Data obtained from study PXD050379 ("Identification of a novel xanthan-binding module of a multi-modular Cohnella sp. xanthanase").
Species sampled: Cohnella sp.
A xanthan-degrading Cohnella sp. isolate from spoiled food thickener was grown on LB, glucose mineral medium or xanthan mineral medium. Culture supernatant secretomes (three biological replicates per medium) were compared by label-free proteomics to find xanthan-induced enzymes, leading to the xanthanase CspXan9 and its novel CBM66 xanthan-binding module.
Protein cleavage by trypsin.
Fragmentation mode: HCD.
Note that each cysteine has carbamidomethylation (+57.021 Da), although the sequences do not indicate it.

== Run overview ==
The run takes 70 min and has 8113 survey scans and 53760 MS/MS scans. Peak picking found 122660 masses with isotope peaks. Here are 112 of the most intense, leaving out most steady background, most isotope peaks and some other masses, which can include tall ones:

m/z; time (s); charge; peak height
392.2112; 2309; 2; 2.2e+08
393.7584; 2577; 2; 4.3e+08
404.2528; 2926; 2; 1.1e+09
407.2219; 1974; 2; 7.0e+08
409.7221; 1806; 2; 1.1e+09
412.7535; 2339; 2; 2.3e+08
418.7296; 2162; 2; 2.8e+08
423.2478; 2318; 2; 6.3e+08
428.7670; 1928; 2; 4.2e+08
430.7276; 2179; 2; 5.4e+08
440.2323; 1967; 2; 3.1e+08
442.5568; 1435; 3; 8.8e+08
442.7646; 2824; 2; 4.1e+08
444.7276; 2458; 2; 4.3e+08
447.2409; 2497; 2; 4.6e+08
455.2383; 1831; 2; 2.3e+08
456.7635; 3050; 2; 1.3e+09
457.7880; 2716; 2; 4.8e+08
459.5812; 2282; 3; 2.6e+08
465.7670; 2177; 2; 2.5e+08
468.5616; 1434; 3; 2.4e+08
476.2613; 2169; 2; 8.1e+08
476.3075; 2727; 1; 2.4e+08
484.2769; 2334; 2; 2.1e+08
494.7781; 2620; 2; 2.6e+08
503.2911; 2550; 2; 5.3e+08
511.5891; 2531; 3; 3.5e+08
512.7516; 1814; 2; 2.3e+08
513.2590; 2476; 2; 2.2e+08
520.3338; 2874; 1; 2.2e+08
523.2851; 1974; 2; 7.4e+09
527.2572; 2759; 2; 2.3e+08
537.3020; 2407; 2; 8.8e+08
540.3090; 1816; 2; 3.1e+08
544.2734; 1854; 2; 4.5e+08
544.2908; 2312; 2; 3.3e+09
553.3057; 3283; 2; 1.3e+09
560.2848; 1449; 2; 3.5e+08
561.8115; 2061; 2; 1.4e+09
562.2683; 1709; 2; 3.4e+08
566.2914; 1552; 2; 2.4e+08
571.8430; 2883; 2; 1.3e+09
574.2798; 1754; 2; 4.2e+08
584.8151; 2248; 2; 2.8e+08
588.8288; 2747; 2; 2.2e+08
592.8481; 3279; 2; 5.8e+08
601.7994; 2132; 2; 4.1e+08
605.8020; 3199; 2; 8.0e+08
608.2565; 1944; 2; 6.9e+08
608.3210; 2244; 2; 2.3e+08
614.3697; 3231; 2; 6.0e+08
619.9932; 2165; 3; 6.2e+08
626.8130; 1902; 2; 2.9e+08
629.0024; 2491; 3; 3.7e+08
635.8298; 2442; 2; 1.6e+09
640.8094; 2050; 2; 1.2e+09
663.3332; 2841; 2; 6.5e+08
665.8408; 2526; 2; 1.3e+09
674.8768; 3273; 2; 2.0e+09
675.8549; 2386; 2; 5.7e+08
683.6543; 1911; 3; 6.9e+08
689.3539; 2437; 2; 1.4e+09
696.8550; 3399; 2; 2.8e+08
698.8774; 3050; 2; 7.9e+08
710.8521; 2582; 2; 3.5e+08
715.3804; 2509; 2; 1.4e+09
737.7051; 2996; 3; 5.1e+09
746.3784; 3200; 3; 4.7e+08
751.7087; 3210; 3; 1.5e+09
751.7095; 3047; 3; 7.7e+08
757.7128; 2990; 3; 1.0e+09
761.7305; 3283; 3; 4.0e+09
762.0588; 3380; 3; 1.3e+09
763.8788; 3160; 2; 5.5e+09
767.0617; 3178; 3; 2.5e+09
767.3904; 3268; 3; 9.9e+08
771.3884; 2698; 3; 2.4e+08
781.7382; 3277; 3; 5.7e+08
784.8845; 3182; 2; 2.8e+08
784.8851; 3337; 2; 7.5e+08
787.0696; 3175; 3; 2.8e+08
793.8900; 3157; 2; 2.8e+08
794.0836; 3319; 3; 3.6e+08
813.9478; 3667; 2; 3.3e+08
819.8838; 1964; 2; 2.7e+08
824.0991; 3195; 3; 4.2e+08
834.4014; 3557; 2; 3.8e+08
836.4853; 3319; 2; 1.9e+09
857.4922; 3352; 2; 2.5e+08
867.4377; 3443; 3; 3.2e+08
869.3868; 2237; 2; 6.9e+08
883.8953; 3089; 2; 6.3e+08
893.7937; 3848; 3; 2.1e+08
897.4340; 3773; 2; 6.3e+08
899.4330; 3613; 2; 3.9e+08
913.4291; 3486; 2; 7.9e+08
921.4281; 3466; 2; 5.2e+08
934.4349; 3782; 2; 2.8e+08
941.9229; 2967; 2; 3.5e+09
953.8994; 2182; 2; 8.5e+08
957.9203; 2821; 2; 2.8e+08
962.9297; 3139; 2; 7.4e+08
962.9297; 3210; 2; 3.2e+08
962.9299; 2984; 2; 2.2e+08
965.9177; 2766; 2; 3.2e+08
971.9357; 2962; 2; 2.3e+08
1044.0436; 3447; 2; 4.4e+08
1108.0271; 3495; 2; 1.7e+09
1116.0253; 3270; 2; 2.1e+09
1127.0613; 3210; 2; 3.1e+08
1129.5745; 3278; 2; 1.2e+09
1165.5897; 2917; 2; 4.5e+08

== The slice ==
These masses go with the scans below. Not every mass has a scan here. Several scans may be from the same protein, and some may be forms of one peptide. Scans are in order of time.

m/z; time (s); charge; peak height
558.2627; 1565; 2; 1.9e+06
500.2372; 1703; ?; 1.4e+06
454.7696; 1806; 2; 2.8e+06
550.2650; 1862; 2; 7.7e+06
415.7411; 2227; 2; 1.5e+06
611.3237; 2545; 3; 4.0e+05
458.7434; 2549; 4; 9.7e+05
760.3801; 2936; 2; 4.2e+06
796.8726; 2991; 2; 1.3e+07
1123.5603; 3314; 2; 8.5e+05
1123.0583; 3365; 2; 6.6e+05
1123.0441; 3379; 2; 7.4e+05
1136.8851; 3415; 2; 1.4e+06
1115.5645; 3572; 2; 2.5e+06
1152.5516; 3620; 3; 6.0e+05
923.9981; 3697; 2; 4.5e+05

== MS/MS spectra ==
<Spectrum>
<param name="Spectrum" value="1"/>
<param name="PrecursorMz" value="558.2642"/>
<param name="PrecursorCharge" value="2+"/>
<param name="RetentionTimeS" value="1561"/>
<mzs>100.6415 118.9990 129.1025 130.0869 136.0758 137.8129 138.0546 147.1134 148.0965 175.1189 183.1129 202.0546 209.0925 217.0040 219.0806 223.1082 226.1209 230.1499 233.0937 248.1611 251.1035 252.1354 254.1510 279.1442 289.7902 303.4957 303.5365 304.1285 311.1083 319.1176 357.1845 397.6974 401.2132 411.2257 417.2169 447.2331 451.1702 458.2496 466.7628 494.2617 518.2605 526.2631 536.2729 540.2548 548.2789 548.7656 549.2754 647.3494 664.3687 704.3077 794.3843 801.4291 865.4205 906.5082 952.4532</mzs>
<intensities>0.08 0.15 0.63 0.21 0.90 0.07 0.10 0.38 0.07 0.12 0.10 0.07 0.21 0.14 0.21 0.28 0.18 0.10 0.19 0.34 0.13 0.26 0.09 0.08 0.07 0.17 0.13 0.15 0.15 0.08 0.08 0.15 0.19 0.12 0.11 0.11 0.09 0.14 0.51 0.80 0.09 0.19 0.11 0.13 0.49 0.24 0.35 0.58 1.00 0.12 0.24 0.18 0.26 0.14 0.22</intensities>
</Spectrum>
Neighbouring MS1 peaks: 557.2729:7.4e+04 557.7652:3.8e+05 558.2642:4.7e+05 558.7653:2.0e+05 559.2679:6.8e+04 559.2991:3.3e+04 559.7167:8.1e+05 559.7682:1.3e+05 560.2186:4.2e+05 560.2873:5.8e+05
Suggested sequence: YSAM(+15.99)VTNASR
Probability: 99%
Fragment annotation: y1 = 175.1189, y4 = 447.2331, y5 = 548.2789, y6 = 647.3494, y7 = 794.3843, y7^2+ = 397.6974, y8 = 865.4205, y9 = 952.4532, b2 = 251.1035, b2-H2O = 233.0937, b3-H2O = 304.1285, b4-H2O = 451.1702, a2 = 223.1082, prec-CH4SO^2+ = 526.2631, imm. Y = 136.0758

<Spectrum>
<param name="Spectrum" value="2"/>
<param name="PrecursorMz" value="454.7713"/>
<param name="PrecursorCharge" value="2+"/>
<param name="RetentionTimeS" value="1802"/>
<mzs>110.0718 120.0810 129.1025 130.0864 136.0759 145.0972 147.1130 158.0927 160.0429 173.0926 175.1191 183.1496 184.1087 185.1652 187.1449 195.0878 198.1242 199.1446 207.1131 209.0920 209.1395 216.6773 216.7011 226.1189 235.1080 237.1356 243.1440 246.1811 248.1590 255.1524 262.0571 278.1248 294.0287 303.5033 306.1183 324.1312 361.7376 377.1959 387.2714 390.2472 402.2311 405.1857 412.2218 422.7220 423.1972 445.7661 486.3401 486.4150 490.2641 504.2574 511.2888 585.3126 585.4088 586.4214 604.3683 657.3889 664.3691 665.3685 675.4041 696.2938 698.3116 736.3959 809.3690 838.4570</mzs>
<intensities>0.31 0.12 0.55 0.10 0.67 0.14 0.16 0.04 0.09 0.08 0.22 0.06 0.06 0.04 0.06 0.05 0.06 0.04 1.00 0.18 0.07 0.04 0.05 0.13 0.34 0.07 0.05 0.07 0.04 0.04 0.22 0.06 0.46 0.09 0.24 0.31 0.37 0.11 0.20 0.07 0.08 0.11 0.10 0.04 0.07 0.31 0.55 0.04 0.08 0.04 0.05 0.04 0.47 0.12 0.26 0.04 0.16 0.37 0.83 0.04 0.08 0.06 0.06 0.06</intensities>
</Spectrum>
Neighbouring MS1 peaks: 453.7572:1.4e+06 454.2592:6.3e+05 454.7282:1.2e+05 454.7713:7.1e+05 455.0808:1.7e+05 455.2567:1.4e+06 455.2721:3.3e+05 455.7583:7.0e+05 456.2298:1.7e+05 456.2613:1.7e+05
Suggested sequence: EGHVVVIR
Probability: 99%
Fragment annotation: y1 = 175.1191, y3 = 387.2714, y4 = 486.3401, y5 = 585.4088, y6^2+ = 361.7376, y7^2+ = 390.2472, b3 = 324.1312, b4 = 423.1972, y1-NH3 = 158.0927, b3-H2O = 306.1183, b4-H2O = 405.1857, b5-H2O = 504.2574, prec-H2O^2+ = 445.7661, imm. H = 110.0718

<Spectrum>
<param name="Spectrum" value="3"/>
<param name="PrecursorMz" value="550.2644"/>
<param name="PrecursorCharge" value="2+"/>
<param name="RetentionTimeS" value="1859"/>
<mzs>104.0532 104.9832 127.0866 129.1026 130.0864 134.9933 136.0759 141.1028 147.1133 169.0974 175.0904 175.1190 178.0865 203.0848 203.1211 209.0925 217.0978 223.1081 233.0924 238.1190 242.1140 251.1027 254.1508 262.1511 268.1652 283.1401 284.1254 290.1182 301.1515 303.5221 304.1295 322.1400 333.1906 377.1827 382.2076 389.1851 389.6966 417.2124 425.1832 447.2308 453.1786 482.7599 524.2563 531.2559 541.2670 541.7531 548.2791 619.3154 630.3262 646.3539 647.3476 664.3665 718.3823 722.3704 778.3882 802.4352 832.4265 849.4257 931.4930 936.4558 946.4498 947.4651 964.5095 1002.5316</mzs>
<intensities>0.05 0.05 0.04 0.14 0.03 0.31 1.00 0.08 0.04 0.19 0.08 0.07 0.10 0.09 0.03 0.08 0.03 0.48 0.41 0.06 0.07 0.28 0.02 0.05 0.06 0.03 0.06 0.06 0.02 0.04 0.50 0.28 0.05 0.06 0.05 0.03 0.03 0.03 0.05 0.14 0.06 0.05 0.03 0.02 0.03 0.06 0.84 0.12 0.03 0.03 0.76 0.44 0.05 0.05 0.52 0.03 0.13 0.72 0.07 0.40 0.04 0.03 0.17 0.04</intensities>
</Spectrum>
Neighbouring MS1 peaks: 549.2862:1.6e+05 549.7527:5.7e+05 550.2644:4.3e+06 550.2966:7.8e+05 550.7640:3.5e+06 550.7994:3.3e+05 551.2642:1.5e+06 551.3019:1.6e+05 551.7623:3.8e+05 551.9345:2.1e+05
Compared with scan 1, this peptide measures about 16.00 Da lighter. The peaks in common include scan 1's b2, y1, y4, y5 and y6. Shifted by that mass, divided by the ion's charge: that scan's y7 to 778.3882, y7^2+ to 389.6966, y8 to 849.4257, y9 to 936.4558.
Suggested sequence: YSAMVTNASR
Probability: 99%
Fragment annotation: y1 = 175.1190, y2 = 262.1511, y3 = 333.1906, y4 = 447.2308, y5 = 548.2791, y6 = 647.3476, y7 = 778.3882, y7^2+ = 389.6966, y8 = 849.4257, y9 = 936.4558, b2 = 251.1027, b3 = 322.1400, b4 = 453.1786, y5-NH3 = 531.2559, y6-NH3 = 630.3262, b2-H2O = 233.0924, b3-H2O = 304.1295, a2 = 223.1081, a4 = 425.1832, prec-NH3^2+ = 541.7531, internal-AM-CO = 175.0904, internal-AM = 203.0848, internal-SAM = 290.1182, internal-SAMV = 389.1851, imm. M = 104.0532, imm. Y = 136.0759

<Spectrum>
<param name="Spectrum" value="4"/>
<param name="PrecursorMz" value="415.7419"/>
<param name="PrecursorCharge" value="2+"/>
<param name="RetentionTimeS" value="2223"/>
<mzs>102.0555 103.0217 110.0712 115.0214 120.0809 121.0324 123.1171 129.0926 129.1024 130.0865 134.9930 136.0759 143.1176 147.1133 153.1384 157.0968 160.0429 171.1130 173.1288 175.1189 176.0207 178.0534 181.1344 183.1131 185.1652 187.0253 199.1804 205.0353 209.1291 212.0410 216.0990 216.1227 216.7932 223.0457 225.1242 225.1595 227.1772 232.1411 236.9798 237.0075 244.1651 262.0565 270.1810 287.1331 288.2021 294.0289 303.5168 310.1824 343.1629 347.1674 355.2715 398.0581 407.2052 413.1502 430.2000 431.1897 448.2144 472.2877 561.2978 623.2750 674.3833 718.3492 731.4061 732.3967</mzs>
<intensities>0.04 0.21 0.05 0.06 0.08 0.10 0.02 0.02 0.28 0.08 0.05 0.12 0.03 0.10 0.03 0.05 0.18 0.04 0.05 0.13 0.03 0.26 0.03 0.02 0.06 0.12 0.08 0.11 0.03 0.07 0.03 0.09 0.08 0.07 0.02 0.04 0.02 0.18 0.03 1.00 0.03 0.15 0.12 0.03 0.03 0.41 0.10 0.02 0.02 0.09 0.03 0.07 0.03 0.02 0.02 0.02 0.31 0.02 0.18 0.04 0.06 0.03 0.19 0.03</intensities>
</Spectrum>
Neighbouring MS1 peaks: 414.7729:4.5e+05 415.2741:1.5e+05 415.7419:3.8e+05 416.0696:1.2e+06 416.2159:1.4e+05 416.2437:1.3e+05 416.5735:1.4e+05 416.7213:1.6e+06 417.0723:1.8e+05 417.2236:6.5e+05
Suggested sequence: VGLITDGR
Probability: 99%
Fragment annotation: y1 = 175.1189, y2 = 232.1411, y3 = 347.1674, y4 = 448.2144, y5 = 561.2978, y6 = 674.3833, y7 = 731.4061, b2 = 157.0968, b3 = 270.1810, y4-H2O = 430.2000, y4-NH3 = 431.1897, y4-NH3^2+ = 216.0990, a2 = 129.1024

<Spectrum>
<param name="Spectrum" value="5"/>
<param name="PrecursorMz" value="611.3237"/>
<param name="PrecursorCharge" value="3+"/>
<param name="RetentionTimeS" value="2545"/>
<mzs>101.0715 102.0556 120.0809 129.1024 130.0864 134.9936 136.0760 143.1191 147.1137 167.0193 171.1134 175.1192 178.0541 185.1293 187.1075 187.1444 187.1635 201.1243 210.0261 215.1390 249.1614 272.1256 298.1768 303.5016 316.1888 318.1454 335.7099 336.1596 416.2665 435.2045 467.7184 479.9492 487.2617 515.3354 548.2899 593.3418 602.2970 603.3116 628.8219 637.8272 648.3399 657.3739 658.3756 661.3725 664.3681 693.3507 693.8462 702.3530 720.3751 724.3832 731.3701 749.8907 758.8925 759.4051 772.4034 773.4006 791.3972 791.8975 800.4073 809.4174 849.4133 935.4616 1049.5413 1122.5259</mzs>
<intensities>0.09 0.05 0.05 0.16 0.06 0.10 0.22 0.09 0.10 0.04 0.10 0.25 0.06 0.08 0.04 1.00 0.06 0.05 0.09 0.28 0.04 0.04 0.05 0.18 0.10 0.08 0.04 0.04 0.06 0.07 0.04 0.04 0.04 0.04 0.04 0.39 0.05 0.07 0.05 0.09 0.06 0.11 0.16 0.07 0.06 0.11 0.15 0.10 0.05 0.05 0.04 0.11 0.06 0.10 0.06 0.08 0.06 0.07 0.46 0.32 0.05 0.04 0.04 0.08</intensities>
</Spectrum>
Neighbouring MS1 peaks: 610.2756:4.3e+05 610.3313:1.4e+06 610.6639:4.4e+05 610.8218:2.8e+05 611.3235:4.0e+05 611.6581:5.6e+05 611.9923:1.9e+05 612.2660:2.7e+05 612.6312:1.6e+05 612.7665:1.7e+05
Suggested sequence: TITLEVSDEELDRRR
Probability: 99%
Fragment annotation: y1 = 175.1192, y7^2+ = 487.2617, y10^2+ = 637.8272, y11^2+ = 702.3530, y12^2+ = 758.8925, y13^2+ = 809.4174, b2 = 215.1390, b3 = 316.1888, b6 = 657.3739, y10-H2O^2+ = 628.8219, y11-H2O^2+ = 693.3507, y11-NH3^2+ = 693.8462, y12-H2O^2+ = 749.8907, y13-H2O^2+ = 800.4073, b3-H2O = 298.1768, a2 = 187.1444, internal-VS = 187.1075, imm. E = 102.0556

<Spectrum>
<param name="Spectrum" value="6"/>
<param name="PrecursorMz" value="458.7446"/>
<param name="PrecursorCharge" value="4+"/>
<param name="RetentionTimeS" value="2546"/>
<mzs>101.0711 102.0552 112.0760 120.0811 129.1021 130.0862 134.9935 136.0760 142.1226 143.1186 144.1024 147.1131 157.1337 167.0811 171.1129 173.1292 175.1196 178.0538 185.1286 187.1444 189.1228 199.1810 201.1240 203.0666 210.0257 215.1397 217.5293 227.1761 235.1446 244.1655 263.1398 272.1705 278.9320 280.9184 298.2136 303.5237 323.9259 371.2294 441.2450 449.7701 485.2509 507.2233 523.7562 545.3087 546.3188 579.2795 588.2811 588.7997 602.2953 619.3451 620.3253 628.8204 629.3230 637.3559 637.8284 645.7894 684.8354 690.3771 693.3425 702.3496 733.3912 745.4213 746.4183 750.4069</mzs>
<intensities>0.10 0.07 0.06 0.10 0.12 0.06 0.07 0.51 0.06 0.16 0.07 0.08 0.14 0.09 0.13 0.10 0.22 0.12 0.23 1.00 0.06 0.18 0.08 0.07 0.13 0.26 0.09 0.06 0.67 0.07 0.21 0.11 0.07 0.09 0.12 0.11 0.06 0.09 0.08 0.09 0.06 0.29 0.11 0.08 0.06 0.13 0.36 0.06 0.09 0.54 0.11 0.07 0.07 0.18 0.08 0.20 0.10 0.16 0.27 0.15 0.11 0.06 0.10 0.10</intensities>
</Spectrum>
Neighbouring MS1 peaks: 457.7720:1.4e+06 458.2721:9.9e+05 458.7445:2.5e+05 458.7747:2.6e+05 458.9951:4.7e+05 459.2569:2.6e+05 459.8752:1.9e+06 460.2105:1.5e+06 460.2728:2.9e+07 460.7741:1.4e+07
The same neutral mass as scan 5, at another charge and at about the same time. Shared peaks include that scan's b2, y1, y10^2+ and y11^2+.
Suggested sequence: TITLEVSDEELDRRR
Probability: 90%
Fragment annotation: y1 = 175.1196, y3^2+ = 244.1655, y10^2+ = 637.8284, y11^2+ = 702.3496, b2 = 215.1397, y10-H2O^2+ = 628.8204, y11-H2O^2+ = 693.3425, a2 = 187.1444, imm. E = 102.0552, y10-H2O^2+ isotope = 629.3230

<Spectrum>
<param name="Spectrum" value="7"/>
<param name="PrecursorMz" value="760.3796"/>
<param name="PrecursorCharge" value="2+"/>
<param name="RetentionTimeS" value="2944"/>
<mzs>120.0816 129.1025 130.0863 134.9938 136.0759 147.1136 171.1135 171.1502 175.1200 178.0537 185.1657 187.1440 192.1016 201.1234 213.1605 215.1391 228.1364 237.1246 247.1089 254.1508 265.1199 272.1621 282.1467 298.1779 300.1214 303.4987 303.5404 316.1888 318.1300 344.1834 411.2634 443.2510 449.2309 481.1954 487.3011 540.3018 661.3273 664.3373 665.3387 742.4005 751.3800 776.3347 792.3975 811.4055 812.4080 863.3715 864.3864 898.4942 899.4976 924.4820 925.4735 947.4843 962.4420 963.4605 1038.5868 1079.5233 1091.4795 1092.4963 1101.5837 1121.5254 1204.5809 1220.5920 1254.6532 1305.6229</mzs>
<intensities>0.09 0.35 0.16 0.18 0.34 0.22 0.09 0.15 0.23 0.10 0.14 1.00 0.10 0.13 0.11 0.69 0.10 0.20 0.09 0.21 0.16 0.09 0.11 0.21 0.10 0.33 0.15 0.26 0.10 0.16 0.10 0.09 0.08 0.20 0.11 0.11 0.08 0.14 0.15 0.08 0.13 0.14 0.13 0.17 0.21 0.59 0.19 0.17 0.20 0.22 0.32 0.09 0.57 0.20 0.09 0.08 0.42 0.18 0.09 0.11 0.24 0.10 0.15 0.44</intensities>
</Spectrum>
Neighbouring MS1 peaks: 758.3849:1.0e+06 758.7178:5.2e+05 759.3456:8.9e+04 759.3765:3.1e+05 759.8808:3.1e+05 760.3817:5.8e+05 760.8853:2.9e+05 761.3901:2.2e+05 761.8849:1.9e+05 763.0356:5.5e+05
Relative to scan 5, this peptide measures about 312.20 Da lighter. Recurring here: that scan's b2, b3 and y1.
Suggested sequence: TITLEVSDEELDR
Probability: 99%
Fragment annotation: y1 = 175.1200, y5 = 661.3273, y6 = 776.3347, y7 = 863.3715, y8 = 962.4420, y9 = 1091.4795, y10 = 1204.5809, y11 = 1305.6229, b2 = 215.1391, b3 = 316.1888, b3-H2O = 298.1779, b4-H2O = 411.2634, b5-H2O = 540.3018, a2 = 187.1440, prec-H2O^2+ = 751.3800, internal-TLE = 344.1834, internal-TLEV = 443.2510

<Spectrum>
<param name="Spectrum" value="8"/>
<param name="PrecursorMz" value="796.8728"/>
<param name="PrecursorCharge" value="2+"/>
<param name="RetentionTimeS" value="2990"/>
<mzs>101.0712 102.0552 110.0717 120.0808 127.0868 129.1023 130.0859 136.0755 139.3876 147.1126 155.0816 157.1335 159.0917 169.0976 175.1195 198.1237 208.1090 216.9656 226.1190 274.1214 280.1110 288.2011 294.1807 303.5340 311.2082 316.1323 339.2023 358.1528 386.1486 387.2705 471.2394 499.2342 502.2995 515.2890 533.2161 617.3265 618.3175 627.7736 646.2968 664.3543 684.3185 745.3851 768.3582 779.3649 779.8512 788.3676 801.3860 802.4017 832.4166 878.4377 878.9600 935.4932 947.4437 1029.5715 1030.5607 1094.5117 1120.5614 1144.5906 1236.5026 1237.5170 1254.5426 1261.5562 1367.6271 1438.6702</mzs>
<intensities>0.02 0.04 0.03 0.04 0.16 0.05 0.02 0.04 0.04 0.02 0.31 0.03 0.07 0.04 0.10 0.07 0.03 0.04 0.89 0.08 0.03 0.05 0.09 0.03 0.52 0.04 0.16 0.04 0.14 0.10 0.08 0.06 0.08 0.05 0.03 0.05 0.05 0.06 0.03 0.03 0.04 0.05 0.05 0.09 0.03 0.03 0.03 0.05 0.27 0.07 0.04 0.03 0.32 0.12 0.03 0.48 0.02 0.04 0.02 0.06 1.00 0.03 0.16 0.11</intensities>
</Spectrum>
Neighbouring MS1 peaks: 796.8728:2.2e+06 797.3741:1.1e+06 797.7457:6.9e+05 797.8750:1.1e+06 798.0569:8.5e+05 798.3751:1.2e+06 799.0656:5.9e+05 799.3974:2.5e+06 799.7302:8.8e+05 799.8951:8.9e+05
Suggested sequence: GPAICFDSQDDVLR
Probability: 99%
Fragment annotation: y1 = 175.1195, y2 = 288.2011, y3 = 387.2705, y4 = 502.2995, y5 = 617.3265, y6 = 745.3851, y7 = 832.4166, y8 = 947.4437, y9 = 1094.5117, y10 = 1254.5426, y10^2+ = 627.7736, y11 = 1367.6271, y11^2+ = 684.3185, y12 = 1438.6702, y13^2+ = 768.3582, b2 = 155.0816, b3 = 226.1190, b4 = 339.2023, b5 = 499.2342, b6 = 646.2968, y10-NH3 = 1237.5170, b3-H2O = 208.1090, a2 = 127.0868, a3 = 198.1237, a4 = 311.2082, a5 = 471.2394, internal-PA = 169.0976, internal-IC = 274.1214, imm. Q = 101.0712, imm. F = 120.0808

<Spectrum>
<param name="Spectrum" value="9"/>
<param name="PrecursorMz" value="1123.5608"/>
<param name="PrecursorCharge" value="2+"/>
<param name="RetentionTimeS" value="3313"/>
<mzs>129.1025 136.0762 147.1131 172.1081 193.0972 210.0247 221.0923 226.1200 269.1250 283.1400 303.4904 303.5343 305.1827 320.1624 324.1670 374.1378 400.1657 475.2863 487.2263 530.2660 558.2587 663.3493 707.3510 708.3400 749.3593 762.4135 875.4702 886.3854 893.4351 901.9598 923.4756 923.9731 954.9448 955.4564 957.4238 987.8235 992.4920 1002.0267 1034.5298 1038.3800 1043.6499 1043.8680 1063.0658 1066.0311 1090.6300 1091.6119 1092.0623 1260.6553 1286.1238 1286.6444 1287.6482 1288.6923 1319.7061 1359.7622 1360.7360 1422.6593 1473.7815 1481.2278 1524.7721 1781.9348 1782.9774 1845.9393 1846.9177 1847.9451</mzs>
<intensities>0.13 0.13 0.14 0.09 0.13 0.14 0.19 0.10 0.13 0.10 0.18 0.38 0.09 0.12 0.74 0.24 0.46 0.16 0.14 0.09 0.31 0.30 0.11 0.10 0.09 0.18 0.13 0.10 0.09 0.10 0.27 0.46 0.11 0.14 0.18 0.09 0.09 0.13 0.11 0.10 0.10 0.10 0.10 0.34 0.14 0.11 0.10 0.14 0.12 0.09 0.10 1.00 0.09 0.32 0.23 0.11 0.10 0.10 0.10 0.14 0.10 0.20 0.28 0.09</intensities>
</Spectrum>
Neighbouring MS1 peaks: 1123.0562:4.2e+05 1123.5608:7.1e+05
Suggested sequence: GGPGMPEM(+15.99)LAPTSQIVGMGLGTK with an M+1 precursor
Probability: 90%
Fragment annotation: y1 = 147.1131, y3 = 305.1827, y5 = 475.2863, y7 = 663.3493, y8 = 762.4135, y13 = 1288.6923, y18 = 1845.9393, y18^2+ = 923.4756, y21^2+ = 1066.0311, b4 = 269.1250, b5 = 400.1657, b9 = 886.3854, b10 = 957.4238, y1-H2O = 129.1025, y18-CH4SO = 1781.9348, internal-PEM(+15.99) = 374.1378, internal-PEM(+15.99)LA = 558.2587, y18^2+ isotope = 923.9731

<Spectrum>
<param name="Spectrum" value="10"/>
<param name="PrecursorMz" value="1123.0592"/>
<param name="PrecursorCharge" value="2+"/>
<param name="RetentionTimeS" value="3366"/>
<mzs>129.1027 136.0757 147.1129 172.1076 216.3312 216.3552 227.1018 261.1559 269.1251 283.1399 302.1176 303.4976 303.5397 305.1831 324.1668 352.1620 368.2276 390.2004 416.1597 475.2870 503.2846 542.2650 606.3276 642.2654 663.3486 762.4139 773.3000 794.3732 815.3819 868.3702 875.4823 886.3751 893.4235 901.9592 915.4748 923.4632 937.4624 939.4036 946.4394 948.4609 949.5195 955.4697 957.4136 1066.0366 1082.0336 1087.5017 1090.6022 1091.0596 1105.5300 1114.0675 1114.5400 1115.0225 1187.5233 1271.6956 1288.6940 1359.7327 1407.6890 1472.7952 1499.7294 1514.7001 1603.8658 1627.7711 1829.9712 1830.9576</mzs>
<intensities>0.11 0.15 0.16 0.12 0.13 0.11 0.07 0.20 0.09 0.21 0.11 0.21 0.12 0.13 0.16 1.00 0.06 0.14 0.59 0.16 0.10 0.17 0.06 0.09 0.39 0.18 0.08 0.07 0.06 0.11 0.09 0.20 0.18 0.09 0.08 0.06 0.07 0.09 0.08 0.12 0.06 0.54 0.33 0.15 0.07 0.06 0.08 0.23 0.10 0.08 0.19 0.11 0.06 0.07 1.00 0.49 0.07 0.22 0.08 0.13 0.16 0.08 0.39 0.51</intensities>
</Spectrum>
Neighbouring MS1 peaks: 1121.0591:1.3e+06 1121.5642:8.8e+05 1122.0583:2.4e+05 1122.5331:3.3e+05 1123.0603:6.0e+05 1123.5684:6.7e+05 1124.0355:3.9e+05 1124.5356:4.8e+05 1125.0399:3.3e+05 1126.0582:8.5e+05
Suggested sequence: GGPGM(+15.99)PEMLAPTSQIVGMGLGTK
Probability: 99%
Fragment annotation: y1 = 147.1129, y3 = 305.1831, y5 = 475.2870, y6 = 606.3276, y7 = 663.3486, y8 = 762.4139, y11 = 1090.6022, y13 = 1288.6940, y14 = 1359.7327, y15 = 1472.7952, y16 = 1603.8658, y18 = 1829.9712, y18^2+ = 915.4748, y21^2+ = 1066.0366, b4 = 269.1251, b5 = 416.1597, b7 = 642.2654, b8 = 773.3000, b9 = 886.3751, b10 = 957.4136, y1-H2O = 129.1027, b5-CH4SO = 352.1620, b9-H2O = 868.3702, b10-CH4SO = 893.4235, b10-H2O = 939.4036, prec-CH4SO^2+ = 1091.0596, prec-H2O^2+ = 1114.0675, prec-NH3^2+ = 1114.5400, internal-PE = 227.1018, internal-PGM(+15.99) = 302.1176, internal-PEMLA = 542.2650

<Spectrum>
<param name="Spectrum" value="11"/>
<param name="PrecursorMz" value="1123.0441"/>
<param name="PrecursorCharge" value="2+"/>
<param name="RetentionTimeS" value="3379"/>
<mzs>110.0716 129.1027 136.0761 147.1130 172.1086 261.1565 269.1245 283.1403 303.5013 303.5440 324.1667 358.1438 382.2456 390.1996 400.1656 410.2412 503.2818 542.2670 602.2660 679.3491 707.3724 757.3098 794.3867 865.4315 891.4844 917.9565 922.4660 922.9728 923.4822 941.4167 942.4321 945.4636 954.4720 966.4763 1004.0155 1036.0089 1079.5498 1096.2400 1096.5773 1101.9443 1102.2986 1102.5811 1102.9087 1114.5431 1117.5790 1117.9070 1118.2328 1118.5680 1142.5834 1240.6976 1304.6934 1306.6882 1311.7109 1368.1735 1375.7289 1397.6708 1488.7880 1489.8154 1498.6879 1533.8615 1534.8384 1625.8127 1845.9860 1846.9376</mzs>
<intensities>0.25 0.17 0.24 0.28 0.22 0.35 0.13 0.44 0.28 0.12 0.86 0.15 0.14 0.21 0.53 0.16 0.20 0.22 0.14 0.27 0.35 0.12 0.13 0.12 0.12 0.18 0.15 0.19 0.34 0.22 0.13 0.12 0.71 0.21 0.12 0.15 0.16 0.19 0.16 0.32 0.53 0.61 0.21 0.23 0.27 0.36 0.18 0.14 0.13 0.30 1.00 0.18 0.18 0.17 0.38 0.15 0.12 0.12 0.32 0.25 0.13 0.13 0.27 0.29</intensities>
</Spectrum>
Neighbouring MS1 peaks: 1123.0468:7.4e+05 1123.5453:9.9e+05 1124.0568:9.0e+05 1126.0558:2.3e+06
Suggested sequence: GGPGMPEMLAPTSQIVGM(+15.99)GLGTK
Probability: 80%
Fragment annotation: y1 = 147.1130, y7 = 679.3491, y9 = 891.4844, y13 = 1304.6934, y14 = 1375.7289, y15 = 1488.7880, y18^2+ = 923.4822, b4 = 269.1245, b5 = 400.1656, b8 = 757.3098, b10 = 941.4167, y1-H2O = 129.1027, y13-CH4SO = 1240.6976, prec-NH3^2+ = 1114.5431, internal-MPE = 358.1438, internal-PEMLA = 542.2670

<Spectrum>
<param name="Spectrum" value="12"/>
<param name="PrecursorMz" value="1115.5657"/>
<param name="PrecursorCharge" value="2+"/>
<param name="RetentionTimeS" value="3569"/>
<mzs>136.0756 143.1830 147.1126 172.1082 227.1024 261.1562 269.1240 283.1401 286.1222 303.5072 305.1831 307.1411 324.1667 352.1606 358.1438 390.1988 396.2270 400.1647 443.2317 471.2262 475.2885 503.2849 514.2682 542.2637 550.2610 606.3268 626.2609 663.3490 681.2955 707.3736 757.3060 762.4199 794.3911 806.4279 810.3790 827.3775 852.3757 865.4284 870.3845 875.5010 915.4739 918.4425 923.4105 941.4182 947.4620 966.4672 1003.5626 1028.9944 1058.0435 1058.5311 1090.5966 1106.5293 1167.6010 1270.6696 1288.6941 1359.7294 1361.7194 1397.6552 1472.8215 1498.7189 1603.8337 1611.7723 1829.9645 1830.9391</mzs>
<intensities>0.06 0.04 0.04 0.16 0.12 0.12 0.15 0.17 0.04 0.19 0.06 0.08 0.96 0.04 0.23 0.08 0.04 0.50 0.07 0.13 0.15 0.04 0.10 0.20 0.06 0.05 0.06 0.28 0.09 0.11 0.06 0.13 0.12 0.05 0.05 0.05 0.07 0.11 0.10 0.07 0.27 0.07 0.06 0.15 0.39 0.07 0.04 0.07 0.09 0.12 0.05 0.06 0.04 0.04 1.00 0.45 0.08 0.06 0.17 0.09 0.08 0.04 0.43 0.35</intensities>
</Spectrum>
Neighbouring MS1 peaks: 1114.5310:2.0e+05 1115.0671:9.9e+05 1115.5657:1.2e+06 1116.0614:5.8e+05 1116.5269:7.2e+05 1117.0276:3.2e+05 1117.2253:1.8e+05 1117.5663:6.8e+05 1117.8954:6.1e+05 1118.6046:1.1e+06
Suggested sequence: GGPGMPEMLAPTSQIVGMGLGTK with an M+1 precursor
Probability: 99%
Fragment annotation: y1 = 147.1126, y3 = 305.1831, y5 = 475.2885, y6 = 606.3268, y7 = 663.3490, y8 = 762.4199, y9 = 875.5010, y10 = 1003.5626, y11 = 1090.5966, y13 = 1288.6941, y14 = 1359.7294, y15 = 1472.8215, y16 = 1603.8337, y18 = 1829.9645, y18^2+ = 915.4739, y21^2+ = 1058.0435, b4 = 269.1240, b5 = 400.1647, b7 = 626.2609, b8 = 757.3060, b9 = 870.3845, b10 = 941.4182, y13-H2O = 1270.6696, b9-H2O = 852.3757, b10-H2O = 923.4105, prec-NH3^2+ = 1106.5293, internal-PE = 227.1024, internal-PGM = 286.1222, internal-MPE = 358.1438, internal-PEML = 471.2262, internal-PEMLA = 542.2637

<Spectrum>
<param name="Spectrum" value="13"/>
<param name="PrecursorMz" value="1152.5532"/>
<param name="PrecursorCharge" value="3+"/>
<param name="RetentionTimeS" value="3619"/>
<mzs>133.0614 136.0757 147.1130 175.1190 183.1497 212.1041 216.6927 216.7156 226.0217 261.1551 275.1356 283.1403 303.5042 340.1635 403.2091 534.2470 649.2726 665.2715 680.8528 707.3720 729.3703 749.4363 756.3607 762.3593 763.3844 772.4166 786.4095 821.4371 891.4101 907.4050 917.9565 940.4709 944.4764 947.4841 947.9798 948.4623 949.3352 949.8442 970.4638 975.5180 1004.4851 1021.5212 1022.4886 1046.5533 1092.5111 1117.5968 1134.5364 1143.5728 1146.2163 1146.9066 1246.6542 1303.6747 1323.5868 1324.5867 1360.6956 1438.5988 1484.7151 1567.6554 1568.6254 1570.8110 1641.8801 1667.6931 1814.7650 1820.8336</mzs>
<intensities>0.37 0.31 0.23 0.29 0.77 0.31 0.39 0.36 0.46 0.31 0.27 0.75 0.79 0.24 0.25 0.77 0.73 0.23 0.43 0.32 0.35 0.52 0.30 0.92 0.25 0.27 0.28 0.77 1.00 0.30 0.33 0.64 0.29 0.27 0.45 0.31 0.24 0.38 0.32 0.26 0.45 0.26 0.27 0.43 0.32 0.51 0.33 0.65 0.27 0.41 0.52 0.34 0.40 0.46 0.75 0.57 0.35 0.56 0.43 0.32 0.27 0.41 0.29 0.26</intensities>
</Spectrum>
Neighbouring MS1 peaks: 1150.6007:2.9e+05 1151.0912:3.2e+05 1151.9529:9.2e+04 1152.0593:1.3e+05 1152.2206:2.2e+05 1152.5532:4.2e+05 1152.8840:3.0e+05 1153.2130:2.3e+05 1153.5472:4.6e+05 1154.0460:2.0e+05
Suggested sequence: GIAIGHISPEAAEGGPIAFVEDGDM(+15.99)IELDMNNR with an M+1 precursor
Probability: 99%
Fragment annotation: y1 = 175.1190, y3 = 403.2091, y4 = 534.2470, y5 = 649.2726, y6 = 762.3593, y7 = 891.4101, y8 = 1004.4851, y11 = 1323.5868, y12 = 1438.5988, y13 = 1567.6554, y15^2+ = 907.4050, b8 = 749.4363, b10 = 975.5180, b11 = 1046.5533, b12 = 1117.5968, b13 = 1246.6542, b14 = 1303.6747, b15 = 1360.6956, b15^2+ = 680.8528, b16^2+ = 729.3703, b17 = 1570.8110, b18 = 1641.8801, b18^2+ = 821.4371, b24-H2O^2+ = 1143.5728, prec-H2O^3+ = 1146.2163, internal-GGP = 212.1041, y11 isotope = 1324.5867

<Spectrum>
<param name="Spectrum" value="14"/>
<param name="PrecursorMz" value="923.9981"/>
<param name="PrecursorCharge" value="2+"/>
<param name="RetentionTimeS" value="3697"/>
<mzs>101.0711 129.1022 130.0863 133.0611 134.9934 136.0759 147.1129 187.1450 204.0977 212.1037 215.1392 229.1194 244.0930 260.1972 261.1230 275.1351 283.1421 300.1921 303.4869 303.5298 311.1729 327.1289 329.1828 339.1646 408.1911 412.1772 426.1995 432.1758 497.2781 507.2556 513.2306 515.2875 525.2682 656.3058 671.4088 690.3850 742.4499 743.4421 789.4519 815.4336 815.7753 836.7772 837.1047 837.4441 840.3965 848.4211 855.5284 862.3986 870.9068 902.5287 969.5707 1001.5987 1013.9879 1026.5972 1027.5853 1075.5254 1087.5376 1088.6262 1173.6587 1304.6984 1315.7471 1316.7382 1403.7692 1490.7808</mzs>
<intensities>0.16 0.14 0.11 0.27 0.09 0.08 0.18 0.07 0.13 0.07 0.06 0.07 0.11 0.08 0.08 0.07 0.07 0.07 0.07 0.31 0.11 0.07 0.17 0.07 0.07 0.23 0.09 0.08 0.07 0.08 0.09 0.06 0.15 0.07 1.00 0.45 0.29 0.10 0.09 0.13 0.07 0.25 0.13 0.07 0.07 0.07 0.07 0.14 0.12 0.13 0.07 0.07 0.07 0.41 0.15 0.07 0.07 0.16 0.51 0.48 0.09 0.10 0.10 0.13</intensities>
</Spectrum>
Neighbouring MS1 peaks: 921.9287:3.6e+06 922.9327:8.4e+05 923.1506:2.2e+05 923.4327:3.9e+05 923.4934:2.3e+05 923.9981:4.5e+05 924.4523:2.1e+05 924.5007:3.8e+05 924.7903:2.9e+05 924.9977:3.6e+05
Suggested sequence: EGGLSVMFGNLAPGGSIIK
Probability: 90%
Fragment annotation: y1 = 147.1129, y2 = 260.1972, y7 = 671.4088, y8 = 742.4499, y9 = 855.5284, y10 = 969.5707, y11 = 1026.5972, y12 = 1173.6587, y13 = 1304.6984, y14 = 1403.7692, b3 = 244.0930, y1-H2O = 129.1022, y1-NH3 = 130.0863, b4-H2O = 339.1646, b5-H2O = 426.1995, b6-H2O = 525.2682, b7-H2O = 656.3058, internal-PGG = 212.1037, internal-APGG = 283.1421, internal-LSV = 300.1921

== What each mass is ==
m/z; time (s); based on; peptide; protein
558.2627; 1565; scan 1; YSAM(+15.99)VTNASR; ilvD
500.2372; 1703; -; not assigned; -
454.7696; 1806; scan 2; EGHVVVIR; ilvD
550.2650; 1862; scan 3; YSAMVTNASR; ilvD
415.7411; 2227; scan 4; VGLITDGR; ilvD
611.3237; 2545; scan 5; TITLEVSDEELDRRR; ilvD
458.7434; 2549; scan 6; TITLEVSDEELDRRR; ilvD
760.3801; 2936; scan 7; TITLEVSDEELDR; ilvD
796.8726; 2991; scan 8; GPAICFDSQDDVLR; ilvD
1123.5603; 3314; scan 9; GGPGMPEM(+15.99)LAPTSQIVGMGLGTK with an M+1 precursor; ilvD
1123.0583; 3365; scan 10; GGPGM(+15.99)PEMLAPTSQIVGMGLGTK; ilvD
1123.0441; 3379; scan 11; GGPGMPEMLAPTSQIVGM(+15.99)GLGTK (uncertain); ilvD, if the peptide is right
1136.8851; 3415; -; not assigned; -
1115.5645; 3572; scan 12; GGPGMPEMLAPTSQIVGMGLGTK with an M+1 precursor; ilvD
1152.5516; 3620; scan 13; GIAIGHISPEAAEGGPIAFVEDGDM(+15.99)IELDMNNR with an M+1 precursor; ilvD
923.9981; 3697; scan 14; EGGLSVMFGNLAPGGSIIK; ilvD

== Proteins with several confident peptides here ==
- Scans 1, 2, 3, 4, 5, 6, 7, 8, 9, 10, 12, 13 and 14: 9 peptides of Dihydroxy-acid dehydratase (ilvD, A0ABT6TIQ8, Cohnella hashimotonis). These scans cover residues 372-390, 404-417, 426-433, 439-469, 476-523 and 541-550 of its 556 residues. Scan 11 may belong here too.